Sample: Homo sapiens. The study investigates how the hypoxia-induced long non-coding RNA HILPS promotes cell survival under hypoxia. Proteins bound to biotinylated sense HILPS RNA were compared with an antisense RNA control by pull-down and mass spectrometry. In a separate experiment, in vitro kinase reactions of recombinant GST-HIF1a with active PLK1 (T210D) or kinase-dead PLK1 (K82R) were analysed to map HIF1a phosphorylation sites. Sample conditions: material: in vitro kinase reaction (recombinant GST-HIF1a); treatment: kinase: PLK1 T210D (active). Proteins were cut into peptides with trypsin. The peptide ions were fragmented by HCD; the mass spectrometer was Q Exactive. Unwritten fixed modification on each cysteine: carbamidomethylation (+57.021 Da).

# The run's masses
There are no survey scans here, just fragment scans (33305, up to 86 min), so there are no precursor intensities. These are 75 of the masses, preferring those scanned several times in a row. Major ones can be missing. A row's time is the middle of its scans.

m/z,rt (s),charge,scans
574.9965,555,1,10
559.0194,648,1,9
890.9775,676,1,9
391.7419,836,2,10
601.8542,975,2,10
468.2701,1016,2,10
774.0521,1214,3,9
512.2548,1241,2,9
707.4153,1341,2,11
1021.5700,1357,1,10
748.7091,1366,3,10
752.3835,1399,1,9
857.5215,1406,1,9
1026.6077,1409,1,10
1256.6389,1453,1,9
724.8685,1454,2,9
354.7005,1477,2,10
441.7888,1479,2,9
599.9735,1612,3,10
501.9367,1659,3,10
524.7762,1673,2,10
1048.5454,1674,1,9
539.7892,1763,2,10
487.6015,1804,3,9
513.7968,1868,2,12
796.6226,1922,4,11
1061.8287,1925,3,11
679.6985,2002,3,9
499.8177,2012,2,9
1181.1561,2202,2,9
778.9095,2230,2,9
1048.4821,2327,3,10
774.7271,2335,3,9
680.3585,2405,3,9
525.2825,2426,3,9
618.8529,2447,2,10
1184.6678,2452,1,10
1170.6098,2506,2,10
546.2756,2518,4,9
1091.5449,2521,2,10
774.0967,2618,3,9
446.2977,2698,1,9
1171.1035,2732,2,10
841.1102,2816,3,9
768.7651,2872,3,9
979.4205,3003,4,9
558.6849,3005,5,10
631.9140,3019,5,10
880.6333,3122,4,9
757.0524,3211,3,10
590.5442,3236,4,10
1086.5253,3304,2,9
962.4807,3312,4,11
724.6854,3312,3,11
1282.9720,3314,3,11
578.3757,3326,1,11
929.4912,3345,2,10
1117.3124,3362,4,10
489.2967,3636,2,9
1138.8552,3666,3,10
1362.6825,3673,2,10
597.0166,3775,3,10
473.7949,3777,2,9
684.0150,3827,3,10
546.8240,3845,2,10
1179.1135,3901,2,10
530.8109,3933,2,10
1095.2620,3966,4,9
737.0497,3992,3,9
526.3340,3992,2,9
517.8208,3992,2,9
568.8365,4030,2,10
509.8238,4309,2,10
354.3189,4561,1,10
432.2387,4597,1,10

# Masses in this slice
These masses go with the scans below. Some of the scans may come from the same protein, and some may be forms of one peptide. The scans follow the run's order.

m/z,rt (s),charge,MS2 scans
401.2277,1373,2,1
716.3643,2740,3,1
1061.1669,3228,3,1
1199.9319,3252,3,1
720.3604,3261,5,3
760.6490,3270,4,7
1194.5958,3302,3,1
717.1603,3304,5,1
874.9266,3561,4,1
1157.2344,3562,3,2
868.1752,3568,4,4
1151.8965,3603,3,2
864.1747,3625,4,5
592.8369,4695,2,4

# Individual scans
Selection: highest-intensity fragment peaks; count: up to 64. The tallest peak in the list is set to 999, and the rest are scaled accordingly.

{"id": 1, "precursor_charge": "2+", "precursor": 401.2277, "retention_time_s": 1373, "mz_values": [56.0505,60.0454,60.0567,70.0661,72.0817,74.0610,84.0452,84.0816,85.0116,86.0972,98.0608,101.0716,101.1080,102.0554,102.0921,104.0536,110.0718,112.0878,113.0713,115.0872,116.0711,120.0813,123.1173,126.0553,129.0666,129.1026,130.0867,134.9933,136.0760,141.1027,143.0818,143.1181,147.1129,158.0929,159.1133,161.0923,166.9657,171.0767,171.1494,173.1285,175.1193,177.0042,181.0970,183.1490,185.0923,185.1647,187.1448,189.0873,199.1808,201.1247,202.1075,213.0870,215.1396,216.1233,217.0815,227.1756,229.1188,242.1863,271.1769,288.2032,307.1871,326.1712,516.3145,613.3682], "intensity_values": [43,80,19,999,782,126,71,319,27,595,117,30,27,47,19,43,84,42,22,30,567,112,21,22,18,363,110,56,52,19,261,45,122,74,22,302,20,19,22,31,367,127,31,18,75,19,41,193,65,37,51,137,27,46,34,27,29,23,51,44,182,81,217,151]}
Assignments:
mz,ion
175.12,y1 +R
288.20,y2 +L
516.31,y4 +DL
613.37,y5 +P
307.19,y5²⁺
189.09,b2 +ST
158.09,y1-NH3
271.18,y2-NH3
171.08,b2-H2O
60.05,a1
161.09,a2
185.09,internal PD-CO
199.18,internal LL-CO
201.12,internal DL-CO
213.09,internal PD
227.18,internal LL
229.12,internal DL
326.17,internal PDL
70.07,imm(P)
74.06,imm(T)
86.10,imm(L/I)
112.09,imm(R-NH3)
Best candidate: STPDLLR (moderate, 80%)
From: Cingulin (CGN, Q9P2M7), if the peptide is right

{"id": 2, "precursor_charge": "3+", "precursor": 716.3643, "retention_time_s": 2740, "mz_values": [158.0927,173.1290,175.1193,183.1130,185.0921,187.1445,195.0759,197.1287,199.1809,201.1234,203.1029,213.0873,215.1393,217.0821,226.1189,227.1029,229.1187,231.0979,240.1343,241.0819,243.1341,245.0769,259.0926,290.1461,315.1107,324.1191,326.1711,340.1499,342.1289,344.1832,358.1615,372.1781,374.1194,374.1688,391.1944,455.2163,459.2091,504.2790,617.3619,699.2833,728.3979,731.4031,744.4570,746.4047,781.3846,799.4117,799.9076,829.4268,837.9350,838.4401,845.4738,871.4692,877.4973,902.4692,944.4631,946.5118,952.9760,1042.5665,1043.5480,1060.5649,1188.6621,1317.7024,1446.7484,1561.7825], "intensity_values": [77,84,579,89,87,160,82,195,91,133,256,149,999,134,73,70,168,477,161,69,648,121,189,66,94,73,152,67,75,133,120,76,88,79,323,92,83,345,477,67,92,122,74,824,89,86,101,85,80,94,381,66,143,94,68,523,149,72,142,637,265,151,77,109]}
Assignments:
mz,ion
175.12,y1 +R
290.15,y2 +D
391.19,y3 +T
504.28,y4 +L
617.36,y5 +L
746.40,y6 +E
845.47,y7 +V
1060.56,y9 +NT
1188.66,y10 +K
1317.70,y11 +E
1446.75,y12 +E
1561.78,y13 +D
781.38,y13²⁺
837.94,y14²⁺ +L
952.98,y16²⁺ +TE
243.13,b2 +LE
344.18,b3 +T
158.09,y1-NH3
374.17,y3-NH3
728.40,y6-H2O
1043.55,y9-NH3
829.43,y14-NH3²⁺
944.46,y16-NH3²⁺
326.17,b3-H2O
455.22,b4-H2O
215.14,a2
173.13,internal TV-CO
183.11,internal TV-H2O
201.12,internal TV
203.10,internal ET-CO
213.09,internal ET-H2O
217.08,internal TD
229.12,internal LD
231.10,internal ET
241.08,internal EE-H2O
245.08,internal DE
259.09,internal EE
340.15,internal ELD-H2O
358.16,internal ELD
374.12,internal DEE
459.21,internal TELD
838.44,y14²⁺ iso1
Best candidate: LETELDEEKNTVELLTDR (very high, 99%)
From: Cingulin (CGN, Q9P2M7)

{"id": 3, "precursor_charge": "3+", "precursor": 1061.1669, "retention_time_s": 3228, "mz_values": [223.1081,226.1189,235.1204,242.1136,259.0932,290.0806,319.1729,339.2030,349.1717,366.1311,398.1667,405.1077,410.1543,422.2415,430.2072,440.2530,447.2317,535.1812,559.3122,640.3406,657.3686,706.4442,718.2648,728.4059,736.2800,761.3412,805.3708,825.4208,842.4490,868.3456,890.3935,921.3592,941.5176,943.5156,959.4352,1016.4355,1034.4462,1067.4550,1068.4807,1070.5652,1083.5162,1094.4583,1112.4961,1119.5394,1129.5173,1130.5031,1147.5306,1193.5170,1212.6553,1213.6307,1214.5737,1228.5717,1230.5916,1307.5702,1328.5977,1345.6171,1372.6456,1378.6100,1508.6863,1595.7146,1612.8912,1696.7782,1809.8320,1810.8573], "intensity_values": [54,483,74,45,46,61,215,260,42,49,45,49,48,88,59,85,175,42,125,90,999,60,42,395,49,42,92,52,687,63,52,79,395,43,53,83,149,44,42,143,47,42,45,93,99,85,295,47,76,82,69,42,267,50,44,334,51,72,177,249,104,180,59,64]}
Assignments:
mz,ion
319.17,y3 +GSR
447.23,y4 +Q
657.37,y6 +PI
728.41,y7 +A
842.45,y8 +N
941.52,y9 +V
1070.57,y10 +E
1230.59,y11 +C
1345.62,y12 +D
1508.69,y13 +Y
1595.71,y14 +S
1809.83,y16 +LT
890.39,b8
1034.45,b10 +SG
1147.53,b11 +L
1372.65,b13 +PQ
430.21,y4-NH3
640.34,y6-NH3
825.42,y8-NH3
1328.60,y12-NH3
1016.44,b10-H2O
1129.52,b11-H2O
1130.50,b11-NH3
1119.54,a11
226.12,internal PQ
290.08,internal CE
339.20,internal LPQ
366.13,internal SYD
405.11,internal DCE
440.25,internal PQLT
Best candidate: LLGQSM(ox)DESGLPQLTSYDCEVNAPIQGSR (very high, 99%)
From: Hypoxia-inducible factor 1-alpha (HIF1A, Q16665)

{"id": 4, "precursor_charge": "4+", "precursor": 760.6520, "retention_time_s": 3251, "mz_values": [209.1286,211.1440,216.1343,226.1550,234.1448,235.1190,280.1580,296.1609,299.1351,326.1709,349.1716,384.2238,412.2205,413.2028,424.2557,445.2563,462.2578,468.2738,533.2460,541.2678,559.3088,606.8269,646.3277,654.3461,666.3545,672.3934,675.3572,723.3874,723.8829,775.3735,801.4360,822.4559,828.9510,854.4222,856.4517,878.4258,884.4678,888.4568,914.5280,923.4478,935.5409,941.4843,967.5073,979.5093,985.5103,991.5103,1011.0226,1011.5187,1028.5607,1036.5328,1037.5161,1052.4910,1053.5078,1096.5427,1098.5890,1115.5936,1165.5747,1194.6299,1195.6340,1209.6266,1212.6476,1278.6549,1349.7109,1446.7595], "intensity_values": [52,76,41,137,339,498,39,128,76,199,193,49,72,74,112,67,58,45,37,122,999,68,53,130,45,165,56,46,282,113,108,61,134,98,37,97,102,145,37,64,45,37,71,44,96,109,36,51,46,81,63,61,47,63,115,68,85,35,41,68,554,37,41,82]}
Assignments: none made
Best candidate: no peptide assigned

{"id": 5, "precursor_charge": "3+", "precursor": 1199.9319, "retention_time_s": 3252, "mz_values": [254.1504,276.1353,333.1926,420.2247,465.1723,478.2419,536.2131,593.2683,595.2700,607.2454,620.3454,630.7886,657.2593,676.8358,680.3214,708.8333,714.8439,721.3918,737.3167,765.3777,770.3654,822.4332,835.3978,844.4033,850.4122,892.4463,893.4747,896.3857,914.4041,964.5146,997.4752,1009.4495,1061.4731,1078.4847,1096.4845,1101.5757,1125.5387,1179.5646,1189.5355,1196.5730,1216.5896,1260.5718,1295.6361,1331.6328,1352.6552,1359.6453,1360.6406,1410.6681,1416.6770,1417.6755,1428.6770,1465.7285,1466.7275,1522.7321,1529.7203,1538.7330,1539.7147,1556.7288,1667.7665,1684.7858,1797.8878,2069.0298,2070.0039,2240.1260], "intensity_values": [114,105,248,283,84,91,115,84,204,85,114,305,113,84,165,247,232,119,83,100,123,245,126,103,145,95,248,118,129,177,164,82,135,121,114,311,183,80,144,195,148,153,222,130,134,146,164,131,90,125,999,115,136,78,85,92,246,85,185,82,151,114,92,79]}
Assignments:
mz,ion
333.19,y2 +WK
420.22,y3 +S
620.35,y5 +SL
721.39,y6 +T
822.43,y7 +T
893.47,y8 +A
964.51,y9 +A
1101.58,y10 +H
1216.59,y11 +D
1331.63,y12 +D
1428.68,y13 +P
714.84,y13²⁺
1556.73,y14 +Q
1684.79,y15 +Q
1797.89,y16 +L
2069.03,y19 +GTL
276.14,b2 +KM(ox)
657.26,b5 +EHD
914.40,b8 +GSL
1061.47,b9 +F
1189.54,b10 +Q
595.27,b10²⁺
1260.57,b11 +A
630.79,b11²⁺
1359.65,b12 +V
680.32,b12²⁺
1416.68,b13 +G
708.83,b13²⁺
1529.72,b14 +I
765.38,b14²⁺
844.40,b16²⁺ +GT
1410.67,y13-H2O
1538.73,y14-H2O
1539.71,y14-NH3
770.37,y14-NH3²⁺
1667.77,y15-NH3
478.24,b4-CH4SO
593.27,b5-CH4SO
850.41,b8-CH4SO
896.39,b8-H2O
997.48,b9-CH4SO
1125.54,b10-CH4SO
1196.57,b11-CH4SO
1295.64,b12-CH4SO
1352.66,b13-CH4SO
835.40,b16-H2O²⁺
892.45,b17-NH3²⁺
465.17,internal PDDH
536.21,internal PDDHA
607.25,internal PDDHAA
1360.64,b12 iso1
1417.68,b13 iso1
Best candidate: KM(ox)EHDGSLFQAVGIGTLLQQPDDHAATTSLSWK (very high, 99%)
From: Hypoxia-inducible factor 1-alpha (HIF1A, Q16665)

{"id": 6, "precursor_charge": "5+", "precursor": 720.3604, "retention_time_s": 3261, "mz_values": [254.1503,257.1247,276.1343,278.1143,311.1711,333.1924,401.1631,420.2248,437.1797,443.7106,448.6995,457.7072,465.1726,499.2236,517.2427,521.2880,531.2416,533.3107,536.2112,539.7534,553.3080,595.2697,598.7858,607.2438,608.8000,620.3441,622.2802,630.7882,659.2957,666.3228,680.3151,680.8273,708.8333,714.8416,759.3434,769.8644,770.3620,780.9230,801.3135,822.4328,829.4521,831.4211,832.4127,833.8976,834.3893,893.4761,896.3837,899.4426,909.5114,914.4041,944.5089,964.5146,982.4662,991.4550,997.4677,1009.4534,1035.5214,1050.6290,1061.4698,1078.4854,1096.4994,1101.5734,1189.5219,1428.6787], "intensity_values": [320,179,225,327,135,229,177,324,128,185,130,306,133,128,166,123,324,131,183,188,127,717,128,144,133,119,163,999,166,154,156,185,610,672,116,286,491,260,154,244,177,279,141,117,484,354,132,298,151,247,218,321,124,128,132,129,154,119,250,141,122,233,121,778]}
Same neutral mass as scan 5, in a different charge state and at about the same time. Recurring here: scan 5's y3, y5, y7, y8, y9, y10, y13 and y13²⁺.
Assignments:
mz,ion
333.19,y2 +WK
420.22,y3 +S
533.31,y4 +L
620.34,y5 +S
822.43,y7 +TT
893.48,y8 +A
964.51,y9 +A
1101.57,y10 +H
608.80,y11²⁺ +D
666.32,y12²⁺ +D
1428.68,y13 +P
714.84,y13²⁺
899.44,y16²⁺ +LQQ
276.13,b2 +KM(ox)
801.31,b7
401.16,b7²⁺
914.40,b8 +L
457.71,b8²⁺
1061.47,b9 +F
531.24,b9²⁺
1189.52,b10 +Q
595.27,b10²⁺
630.79,b11²⁺ +A
680.32,b12²⁺ +V
708.83,b13²⁺ +G
769.86,y14-H2O²⁺
770.36,y14-NH3²⁺
833.90,y15-H2O²⁺
834.39,y15-NH3²⁺
896.38,b8-H2O
448.70,b8-H2O²⁺
622.28,b11-NH3²⁺
257.12,internal QQ
465.17,internal PDDH
536.21,internal PDDHA
607.24,internal PDDHAA
Best candidate: KM(ox)EHDGSLFQAVGIGTLLQQPDDHAATTSLSWK (very high, 99%)
From: Hypoxia-inducible factor 1-alpha (HIF1A, Q16665)

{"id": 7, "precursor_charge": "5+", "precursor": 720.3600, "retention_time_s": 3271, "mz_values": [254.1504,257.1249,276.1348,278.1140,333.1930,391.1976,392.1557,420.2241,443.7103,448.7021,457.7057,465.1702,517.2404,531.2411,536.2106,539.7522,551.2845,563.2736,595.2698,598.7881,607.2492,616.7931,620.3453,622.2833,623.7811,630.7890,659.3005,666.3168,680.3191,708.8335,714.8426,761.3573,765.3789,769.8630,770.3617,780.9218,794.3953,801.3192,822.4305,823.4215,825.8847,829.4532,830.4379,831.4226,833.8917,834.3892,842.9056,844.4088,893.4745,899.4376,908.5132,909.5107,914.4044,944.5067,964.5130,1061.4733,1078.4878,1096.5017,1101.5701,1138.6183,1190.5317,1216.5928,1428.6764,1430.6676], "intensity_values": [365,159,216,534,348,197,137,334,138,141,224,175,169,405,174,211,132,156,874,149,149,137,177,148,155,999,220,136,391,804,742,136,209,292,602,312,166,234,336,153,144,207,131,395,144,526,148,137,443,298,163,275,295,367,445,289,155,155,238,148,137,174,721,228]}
Same precursor as scan 6 and at about the same time. Shared peaks include that scan's y7, y8, y9, y10, y12²⁺, y13, y13²⁺ and y16²⁺.
Assignments:
mz,ion
333.19,y2 +WK
420.22,y3 +S
620.35,y5 +SL
822.43,y7 +TT
893.47,y8 +A
964.51,y9 +A
1101.57,y10 +H
551.28,y10²⁺
1216.59,y11 +D
666.32,y12²⁺ +D
1428.68,y13 +P
714.84,y13²⁺
842.91,y15²⁺ +QQ
899.44,y16²⁺ +L
276.13,b2 +KM(ox)
801.32,b7
914.40,b8 +L
457.71,b8²⁺
1061.47,b9 +F
531.24,b9²⁺
595.27,b10²⁺ +Q
630.79,b11²⁺ +A
680.32,b12²⁺ +V
708.83,b13²⁺ +G
765.38,b14²⁺ +I
844.41,b16²⁺ +GT
563.27,b16³⁺
769.86,y14-H2O²⁺
770.36,y14-NH3²⁺
833.89,y15-H2O²⁺
834.39,y15-NH3²⁺
392.16,b7-H2O²⁺
448.70,b8-H2O²⁺
257.12,internal QQ
465.17,internal PDDH
536.21,internal PDDHA
607.25,internal PDDHAA
Best candidate: KM(ox)EHDGSLFQAVGIGTLLQQPDDHAATTSLSWK (very high, 99%)
From: Hypoxia-inducible factor 1-alpha (HIF1A, Q16665)

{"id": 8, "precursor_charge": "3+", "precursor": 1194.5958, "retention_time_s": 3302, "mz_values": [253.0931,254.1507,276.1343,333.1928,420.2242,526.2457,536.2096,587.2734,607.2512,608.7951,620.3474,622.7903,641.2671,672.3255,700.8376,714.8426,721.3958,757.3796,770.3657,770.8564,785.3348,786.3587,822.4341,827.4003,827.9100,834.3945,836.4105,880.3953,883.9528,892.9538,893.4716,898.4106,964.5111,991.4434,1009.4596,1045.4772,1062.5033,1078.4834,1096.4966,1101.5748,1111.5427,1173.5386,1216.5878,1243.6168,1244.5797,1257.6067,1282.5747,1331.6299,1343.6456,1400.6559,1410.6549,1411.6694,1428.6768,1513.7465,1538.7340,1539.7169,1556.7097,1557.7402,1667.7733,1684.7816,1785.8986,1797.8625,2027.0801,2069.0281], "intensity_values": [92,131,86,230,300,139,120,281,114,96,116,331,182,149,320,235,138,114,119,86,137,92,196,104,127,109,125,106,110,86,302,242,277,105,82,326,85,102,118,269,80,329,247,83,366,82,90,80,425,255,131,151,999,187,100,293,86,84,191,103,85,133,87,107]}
Against scan 7, the neutral mass is about 16.00 Da lighter. Shared peaks include that scan's y5, y7, y8, y9, y10, y11, y13 and y13²⁺. Moved by the same mass, divided by the ion's charge: that scan's b7 to 785.33, b8 to 898.41, b9 to 1045.48, b10²⁺ to 587.27, b11²⁺ to 622.79.
Assignments:
mz,ion
333.19,y2 +WK
420.22,y3 +S
620.35,y5 +SL
721.40,y6 +T
822.43,y7 +T
893.47,y8 +A
964.51,y9 +A
1101.57,y10 +H
1216.59,y11 +D
608.80,y11²⁺
1331.63,y12 +D
1428.68,y13 +P
714.84,y13²⁺
1684.78,y15 +QQ
1797.86,y16 +L
2069.03,y19 +GTL
526.25,b4
641.27,b5 +D
785.33,b7 +GS
898.41,b8 +L
1045.48,b9 +F
1173.54,b10 +Q
587.27,b10²⁺
1244.58,b11 +A
622.79,b11²⁺
1343.65,b12 +V
672.33,b12²⁺
1400.66,b13 +G
700.84,b13²⁺
1513.75,b14 +I
757.38,b14²⁺
836.41,b16²⁺ +GT
892.95,b17²⁺ +L
1410.65,y13-H2O
1411.67,y13-NH3
1538.73,y14-H2O
1539.72,y14-NH3
770.37,y14-NH3²⁺
1667.77,y15-NH3
834.39,y15-NH3²⁺
1111.54,y21-NH3²⁺
880.40,b8-H2O
827.40,b16-H2O²⁺
827.91,b16-NH3²⁺
883.95,b17-H2O²⁺
253.09,internal HD
276.13,internal FQ
536.21,internal PDDHA
607.25,internal PDDHAA
Best candidate: KMEHDGSLFQAVGIGTLLQQPDDHAATTSLSWK (very high, 99%)
From: Hypoxia-inducible factor 1-alpha (HIF1A, Q16665)

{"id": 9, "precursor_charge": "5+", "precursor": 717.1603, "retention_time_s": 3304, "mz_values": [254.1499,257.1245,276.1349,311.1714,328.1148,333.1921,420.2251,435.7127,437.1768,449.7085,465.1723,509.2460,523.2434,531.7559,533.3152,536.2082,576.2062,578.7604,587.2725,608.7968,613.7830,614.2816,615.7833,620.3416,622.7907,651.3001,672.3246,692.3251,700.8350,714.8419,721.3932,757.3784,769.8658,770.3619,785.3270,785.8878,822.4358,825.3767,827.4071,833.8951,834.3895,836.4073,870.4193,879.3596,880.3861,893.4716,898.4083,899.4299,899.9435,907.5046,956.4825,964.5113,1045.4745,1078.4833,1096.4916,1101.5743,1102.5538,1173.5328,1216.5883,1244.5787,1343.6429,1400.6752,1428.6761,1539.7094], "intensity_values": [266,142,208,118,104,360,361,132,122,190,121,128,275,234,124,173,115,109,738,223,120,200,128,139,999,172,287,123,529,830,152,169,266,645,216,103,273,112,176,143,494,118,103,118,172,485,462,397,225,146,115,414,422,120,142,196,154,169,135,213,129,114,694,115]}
Same neutral mass as scan 8, in a different charge state and at about the same time. The peaks in common include scan 8's y7, y8, y9, y10, y11, y11²⁺, y13 and y13²⁺.
Assignments:
mz,ion
333.19,y2 +WK
420.23,y3 +S
620.34,y5 +SL
721.39,y6 +T
822.44,y7 +T
893.47,y8 +A
964.51,y9 +A
1101.57,y10 +H
1216.59,y11 +D
608.80,y11²⁺
1428.68,y13 +PD
714.84,y13²⁺
785.33,b7
898.41,b8 +L
449.71,b8²⁺
1045.47,b9 +F
523.24,b9²⁺
1173.53,b10 +Q
587.27,b10²⁺
1244.58,b11 +A
622.79,b11²⁺
1343.64,b12 +V
672.32,b12²⁺
1400.68,b13 +G
700.84,b13²⁺
757.38,b14²⁺ +I
785.89,b15²⁺ +G
836.41,b16²⁺ +T
1539.71,y14-NH3
769.87,y14-H2O²⁺
770.36,y14-NH3²⁺
833.90,y15-H2O²⁺
834.39,y15-NH3²⁺
578.76,b10-NH3²⁺
613.78,b11-H2O²⁺
614.28,b11-NH3²⁺
692.33,b13-NH3²⁺
827.41,b16-H2O²⁺
870.42,a8
257.12,internal QQ
276.13,internal FQ
328.11,internal PDD
465.17,internal PDDH
536.21,internal PDDHA
Best candidate: KMEHDGSLFQAVGIGTLLQQPDDHAATTSLSWK (very high, 99%)
From: Hypoxia-inducible factor 1-alpha (HIF1A, Q16665)

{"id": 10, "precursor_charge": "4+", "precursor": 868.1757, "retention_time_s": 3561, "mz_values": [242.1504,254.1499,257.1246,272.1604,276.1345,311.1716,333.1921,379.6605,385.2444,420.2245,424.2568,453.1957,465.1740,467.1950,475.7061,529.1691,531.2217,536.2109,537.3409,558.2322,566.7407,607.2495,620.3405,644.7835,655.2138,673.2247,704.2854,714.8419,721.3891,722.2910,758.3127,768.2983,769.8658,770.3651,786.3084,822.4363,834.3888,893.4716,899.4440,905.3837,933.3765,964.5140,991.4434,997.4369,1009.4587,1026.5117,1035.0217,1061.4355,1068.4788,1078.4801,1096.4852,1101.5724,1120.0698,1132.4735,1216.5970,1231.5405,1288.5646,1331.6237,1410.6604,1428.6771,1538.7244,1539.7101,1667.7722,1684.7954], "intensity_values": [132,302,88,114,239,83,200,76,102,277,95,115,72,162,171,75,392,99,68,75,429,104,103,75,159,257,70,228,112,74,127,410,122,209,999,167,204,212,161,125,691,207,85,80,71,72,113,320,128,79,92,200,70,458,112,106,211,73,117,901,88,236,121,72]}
Against scan 7, the neutral mass is about 128.09 Da lighter. Shared peaks include scan 7's y7, y8, y9, y10, y11, y13, y13²⁺ and y16²⁺. Moved by the same mass, divided by the ion's charge: scan 7's b7 to 673.22 (b6 here), b8 to 786.31 (b7 here), b9 to 933.38 (b8 here), b9²⁺ to 467.20 (b8²⁺ here), b10²⁺ to 531.22 (b9²⁺ here).
Assignments:
mz,ion
333.19,y2 +WK
420.22,y3 +S
620.34,y5 +SL
721.39,y6 +T
822.44,y7 +T
893.47,y8 +A
964.51,y9 +A
1101.57,y10 +H
1216.60,y11 +D
1331.62,y12 +D
1428.68,y13 +P
714.84,y13²⁺
1684.80,y15 +QQ
899.44,y16²⁺ +L
1035.02,y19²⁺ +GTL
1120.07,y21²⁺ +GI
529.17,b4
673.22,b6 +GS
786.31,b7 +L
933.38,b8 +F
467.20,b8²⁺
1061.44,b9 +Q
531.22,b9²⁺
1132.47,b10 +A
566.74,b10²⁺
1231.54,b11 +V
1288.56,b12 +G
644.78,b12²⁺
1410.66,y13-H2O
1538.72,y14-H2O
1539.71,y14-NH3
769.87,y14-H2O²⁺
770.37,y14-NH3²⁺
1667.77,y15-NH3
834.39,y15-NH3²⁺
1026.51,y19-NH3²⁺
465.17,b4-CH4SO
655.21,b6-H2O
768.30,b7-H2O
997.44,b9-CH4SO
1068.48,b10-CH4SO
558.23,b10-NH3²⁺
758.31,a7
905.38,a8
242.15,internal LQ
254.15,internal IGT-H2O
257.12,internal QQ
272.16,internal IGT
276.13,internal FQ
385.24,internal IGTL
536.21,internal PDDHA
607.25,internal PDDHAA
Best candidate: M(ox)EHDGSLFQAVGIGTLLQQPDDHAATTSLSWK (very high, 99%)
From: Hypoxia-inducible factor 1-alpha (HIF1A, Q16665)

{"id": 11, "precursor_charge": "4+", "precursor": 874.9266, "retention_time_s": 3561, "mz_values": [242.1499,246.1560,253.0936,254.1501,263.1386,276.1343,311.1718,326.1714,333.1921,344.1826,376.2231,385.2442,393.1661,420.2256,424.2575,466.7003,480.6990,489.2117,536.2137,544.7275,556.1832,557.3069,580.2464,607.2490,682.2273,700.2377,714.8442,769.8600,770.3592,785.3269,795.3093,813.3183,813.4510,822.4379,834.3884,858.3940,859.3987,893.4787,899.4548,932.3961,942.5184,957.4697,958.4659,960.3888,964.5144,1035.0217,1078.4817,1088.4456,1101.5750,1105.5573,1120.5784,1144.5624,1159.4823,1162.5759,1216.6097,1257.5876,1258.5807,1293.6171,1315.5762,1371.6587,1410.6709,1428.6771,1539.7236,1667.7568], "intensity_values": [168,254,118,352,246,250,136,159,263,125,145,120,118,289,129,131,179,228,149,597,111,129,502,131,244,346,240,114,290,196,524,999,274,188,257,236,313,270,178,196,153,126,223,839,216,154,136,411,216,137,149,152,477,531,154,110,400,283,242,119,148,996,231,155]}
Relative to scan 10, this peptide measures about 27.00 Da heavier. Shared peaks include scan 10's y2, y3, y7, y8, y9, y10, y11 and y16²⁺. Shifted by that mass, divided by the ion's charge: scan 10's b4 to 556.18, b6 to 700.24, b7 to 813.32, b8 to 960.39, b8²⁺ to 480.70.
Assignments:
mz,ion
333.19,y2 +WK
420.23,y3 +S
822.44,y7
893.48,y8 +A
964.51,y9 +A
1101.58,y10 +H
1216.61,y11 +D
899.45,y16²⁺
556.18,b4
700.24,b6 +GS
813.32,b7 +L
960.39,b8 +F
480.70,b8²⁺
1088.45,b9 +Q
544.73,b9²⁺
1159.48,b10 +A
580.25,b10²⁺
1315.58,b12 +VG
1428.68,b13 +I
714.84,b13²⁺
1035.02,b19²⁺
1539.72,y14-NH3
769.86,y14-H2O²⁺
770.36,y14-NH3²⁺
1667.76,y15-NH3
834.39,y15-NH3²⁺
682.23,b6-H2O
795.31,b7-H2O
536.21,b9-NH3²⁺
1410.67,b13-H2O
1258.58,b23-NH3²⁺
1293.62,b24-H2O²⁺
785.33,a7
932.40,a8
242.15,internal LQ
253.09,internal HD
276.13,internal FQ
385.24,internal IGTL
607.25,internal PDDHAA
Best candidate: (carb)-MEHDGSLFQAVGIGTLLQQPDDHAATTSLSWK (high, 85%)
From: Hypoxia-inducible factor 1-alpha (HIF1A, Q16665)

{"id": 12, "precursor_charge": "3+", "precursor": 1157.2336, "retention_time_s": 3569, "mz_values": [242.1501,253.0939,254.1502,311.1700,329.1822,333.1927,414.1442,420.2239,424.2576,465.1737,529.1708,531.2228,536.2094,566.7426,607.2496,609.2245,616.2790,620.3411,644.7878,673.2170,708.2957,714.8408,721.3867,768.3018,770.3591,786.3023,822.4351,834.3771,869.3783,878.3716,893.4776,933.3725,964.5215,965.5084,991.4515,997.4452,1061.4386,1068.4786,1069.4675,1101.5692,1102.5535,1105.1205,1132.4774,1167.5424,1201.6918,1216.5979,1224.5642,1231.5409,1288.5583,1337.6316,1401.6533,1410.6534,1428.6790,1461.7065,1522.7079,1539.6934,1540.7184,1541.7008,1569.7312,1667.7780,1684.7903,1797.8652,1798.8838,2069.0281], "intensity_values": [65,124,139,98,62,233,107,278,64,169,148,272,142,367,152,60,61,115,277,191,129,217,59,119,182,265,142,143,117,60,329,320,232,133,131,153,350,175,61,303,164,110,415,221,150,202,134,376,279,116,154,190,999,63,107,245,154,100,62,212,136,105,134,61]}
The same neutral mass as scan 10, in a different charge state and at about the same time. Recurring here: that scan's y7, y8, y9, y10, y11, y13, y13²⁺ and y15.
Assignments:
mz,ion
333.19,y2 +WK
420.22,y3 +S
620.34,y5 +SL
721.39,y6 +T
822.44,y7 +T
893.48,y8 +A
964.52,y9 +A
1101.57,y10 +H
1216.60,y11 +D
1428.68,y13 +PD
714.84,y13²⁺
1684.79,y15 +QQ
1797.87,y16 +L
2069.03,y19 +GTL
414.14,b3 +M(ox)EH
529.17,b4 +D
673.22,b6 +GS
786.30,b7 +L
933.37,b8 +F
1061.44,b9 +Q
531.22,b9²⁺
1132.48,b10 +A
566.74,b10²⁺
1231.54,b11 +V
616.28,b11²⁺
1288.56,b12 +G
644.79,b12²⁺
1401.65,b13 +I
1410.65,y13-H2O
1539.69,y14-NH3
770.36,y14-NH3²⁺
1667.78,y15-NH3
834.38,y15-NH3²⁺
465.17,b4-CH4SO
609.22,b6-CH4SO
768.30,b7-H2O
869.38,b8-CH4SO
1068.48,b10-CH4SO
1167.54,b11-CH4SO
1224.56,b12-CH4SO
1541.70,b15-H2O
242.15,internal LQ
253.09,internal HD
329.18,internal GIGT
536.21,internal PDDHA
607.25,internal PDDHAA
1798.88,y16 iso1
Best candidate: M(ox)EHDGSLFQAVGIGTLLQQPDDHAATTSLSWK (very high, 99%)
From: Hypoxia-inducible factor 1-alpha (HIF1A, Q16665)

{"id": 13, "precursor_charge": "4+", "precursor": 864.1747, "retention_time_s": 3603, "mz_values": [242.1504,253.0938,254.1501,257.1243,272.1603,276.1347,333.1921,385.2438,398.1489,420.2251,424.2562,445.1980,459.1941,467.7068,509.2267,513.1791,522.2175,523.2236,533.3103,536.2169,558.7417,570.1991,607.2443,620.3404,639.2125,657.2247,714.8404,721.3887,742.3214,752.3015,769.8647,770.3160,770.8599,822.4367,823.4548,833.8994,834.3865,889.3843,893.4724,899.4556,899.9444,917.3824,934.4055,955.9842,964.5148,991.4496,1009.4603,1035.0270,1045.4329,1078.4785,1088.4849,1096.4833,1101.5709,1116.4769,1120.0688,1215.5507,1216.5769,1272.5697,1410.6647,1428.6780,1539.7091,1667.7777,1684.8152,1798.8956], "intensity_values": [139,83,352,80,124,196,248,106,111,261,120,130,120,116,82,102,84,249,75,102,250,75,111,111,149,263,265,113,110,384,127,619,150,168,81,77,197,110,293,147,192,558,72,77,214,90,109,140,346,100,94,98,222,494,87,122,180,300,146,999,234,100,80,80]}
Compared with scan 10, this peptide measures about 16.00 Da lighter. The peaks in common include that scan's y7, y8, y9, y10, y13, y13²⁺, y19²⁺ and y21²⁺. Moved by the same mass, divided by the ion's charge: that scan's b6 to 657.22, b7 to 770.32, b8 to 917.38, b8²⁺ to 459.19, b9 to 1045.43.
Assignments:
mz,ion
333.19,y2 +WK
420.23,y3 +S
533.31,y4 +L
620.34,y5 +S
721.39,y6 +T
822.44,y7 +T
893.47,y8 +A
964.51,y9 +A
1101.57,y10 +H
1428.68,y13 +PDD
714.84,y13²⁺
955.98,y17²⁺
1035.03,y19²⁺ +GT
1120.07,y21²⁺ +GI
398.15,b3 +MEH
513.18,b4 +D
570.20,b5 +G
657.22,b6 +S
770.32,b7 +L
917.38,b8 +F
459.19,b8²⁺
1045.43,b9 +Q
523.22,b9²⁺
1116.48,b10 +A
558.74,b10²⁺
1215.55,b11 +V
1272.57,b12 +G
1410.66,y13-H2O
1539.71,y14-NH3
769.86,y14-H2O²⁺
1667.78,y15-NH3
833.90,y15-H2O²⁺
834.39,y15-NH3²⁺
639.21,b6-H2O
752.30,b7-H2O
742.32,a7
889.38,a8
1088.48,a10
242.15,internal LQ
253.09,internal HD
254.15,internal IGT-H2O
257.12,internal QQ
272.16,internal IGT
276.13,internal FQ
385.24,internal IGTL
607.24,internal PDDHAA
Best candidate: MEHDGSLFQAVGIGTLLQQPDDHAATTSLSWK (very high, 99%)
From: Hypoxia-inducible factor 1-alpha (HIF1A, Q16665)

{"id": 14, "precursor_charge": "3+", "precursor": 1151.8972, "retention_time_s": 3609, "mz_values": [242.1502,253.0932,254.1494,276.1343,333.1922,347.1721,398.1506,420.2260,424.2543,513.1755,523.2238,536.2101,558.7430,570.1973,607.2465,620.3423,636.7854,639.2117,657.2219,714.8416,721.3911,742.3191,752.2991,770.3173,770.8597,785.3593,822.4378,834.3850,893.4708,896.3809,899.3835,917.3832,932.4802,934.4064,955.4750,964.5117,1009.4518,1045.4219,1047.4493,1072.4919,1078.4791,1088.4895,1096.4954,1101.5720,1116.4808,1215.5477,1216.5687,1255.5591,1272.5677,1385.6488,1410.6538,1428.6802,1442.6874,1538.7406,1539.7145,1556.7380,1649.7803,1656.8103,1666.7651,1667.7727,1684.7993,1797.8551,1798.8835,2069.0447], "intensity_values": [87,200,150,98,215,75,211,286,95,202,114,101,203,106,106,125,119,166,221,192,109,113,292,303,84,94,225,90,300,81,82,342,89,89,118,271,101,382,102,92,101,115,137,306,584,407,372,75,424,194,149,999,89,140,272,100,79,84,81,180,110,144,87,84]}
The same neutral mass as scan 13, at another charge and at about the same time. The peaks in common include that scan's y5, y6, y7, y8, y9, y10, y13 and y13²⁺.
Assignments:
mz,ion
333.19,y2 +WK
420.23,y3 +S
620.34,y5 +SL
721.39,y6 +T
822.44,y7 +T
893.47,y8 +A
964.51,y9 +A
1101.57,y10 +H
1428.68,y13 +PDD
714.84,y13²⁺
1556.74,y14 +Q
1684.80,y15 +Q
2069.04,y19
398.15,b3 +MEH
513.18,b4 +D
570.20,b5 +G
657.22,b6 +S
770.32,b7 +L
917.38,b8 +F
523.22,b9²⁺ +Q
1116.48,b10 +A
558.74,b10²⁺
1215.55,b11 +V
1272.57,b12 +G
636.79,b12²⁺
1385.65,b13 +I
1442.69,b14 +G
1656.81,b16 +TL
1410.65,y13-H2O
1538.74,y14-H2O
1539.71,y14-NH3
1666.77,y15-H2O
1667.77,y15-NH3
834.39,y15-NH3²⁺
639.21,b6-H2O
752.30,b7-H2O
899.38,b8-H2O
1255.56,b12-NH3
742.32,a7
1088.49,a10
242.15,internal LQ
253.09,internal HD
276.13,internal FQ
347.17,internal FQA
536.21,internal PDDHA
607.25,internal PDDHAA
Best candidate: MEHDGSLFQAVGIGTLLQQPDDHAATTSLSWK (very high, 99%)
From: Hypoxia-inducible factor 1-alpha (HIF1A, Q16665)

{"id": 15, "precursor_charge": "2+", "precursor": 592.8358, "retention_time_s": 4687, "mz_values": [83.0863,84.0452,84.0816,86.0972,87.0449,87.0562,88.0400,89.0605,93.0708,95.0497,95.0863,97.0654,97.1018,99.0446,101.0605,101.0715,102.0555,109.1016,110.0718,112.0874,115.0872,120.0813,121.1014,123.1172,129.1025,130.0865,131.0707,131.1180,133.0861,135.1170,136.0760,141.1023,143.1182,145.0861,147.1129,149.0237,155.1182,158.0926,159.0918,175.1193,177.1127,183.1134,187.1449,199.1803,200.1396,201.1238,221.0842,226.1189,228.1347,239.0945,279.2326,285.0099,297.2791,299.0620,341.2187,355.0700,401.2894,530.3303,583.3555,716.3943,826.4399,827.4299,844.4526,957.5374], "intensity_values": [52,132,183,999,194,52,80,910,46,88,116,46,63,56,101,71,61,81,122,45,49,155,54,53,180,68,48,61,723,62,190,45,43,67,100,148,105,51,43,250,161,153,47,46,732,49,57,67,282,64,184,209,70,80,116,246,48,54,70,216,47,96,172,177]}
Assignments:
mz,ion
175.12,y1 +R
401.29,y3 +LL
530.33,y4 +E
716.39,y6 +GE
844.45,y7 +Q
957.54,y8 +L
228.13,b2 +NL
341.22,b3 +L
158.09,y1-NH3
826.44,y7-H2O
827.43,y7-NH3
87.06,a1
200.14,a2
84.05,imm(E-H2O)
86.10,imm(L/I)
101.07,imm(Q)
102.06,imm(E)
112.09,imm(R-NH3)
Best candidate: NLLQGEELLR (very high, 99%)
From: Hypoxia-inducible factor 1-alpha (HIF1A, Q16665)

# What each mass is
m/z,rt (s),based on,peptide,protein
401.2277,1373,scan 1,STPDLLR (uncertain),"CGN, if the peptide is right"
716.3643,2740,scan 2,LETELDEEKNTVELLTDR,CGN
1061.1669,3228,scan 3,LLGQSM(ox)DESGLPQLTSYDCEVNAPIQGSR,HIF1A
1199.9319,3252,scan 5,KM(ox)EHDGSLFQAVGIGTLLQQPDDHAATTSLSWK,HIF1A
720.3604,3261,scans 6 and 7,KM(ox)EHDGSLFQAVGIGTLLQQPDDHAATTSLSWK,HIF1A
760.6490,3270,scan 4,unassigned,-
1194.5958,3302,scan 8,KMEHDGSLFQAVGIGTLLQQPDDHAATTSLSWK,HIF1A
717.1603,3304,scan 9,KMEHDGSLFQAVGIGTLLQQPDDHAATTSLSWK,HIF1A
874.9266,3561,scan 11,(carb)-MEHDGSLFQAVGIGTLLQQPDDHAATTSLSWK,HIF1A
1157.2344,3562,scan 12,M(ox)EHDGSLFQAVGIGTLLQQPDDHAATTSLSWK,HIF1A
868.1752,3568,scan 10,M(ox)EHDGSLFQAVGIGTLLQQPDDHAATTSLSWK,HIF1A
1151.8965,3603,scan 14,MEHDGSLFQAVGIGTLLQQPDDHAATTSLSWK,HIF1A
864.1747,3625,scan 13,MEHDGSLFQAVGIGTLLQQPDDHAATTSLSWK,HIF1A
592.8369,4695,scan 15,NLLQGEELLR,HIF1A

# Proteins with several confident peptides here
- Scans 3, 5, 6, 7, 8, 9, 10, 11, 12, 13, 14 and 15: 4 peptides of Hypoxia-inducible factor 1-alpha (HIF1A, Q16665). These scans cover residues 721-753 and 782-820 of its 826 residues.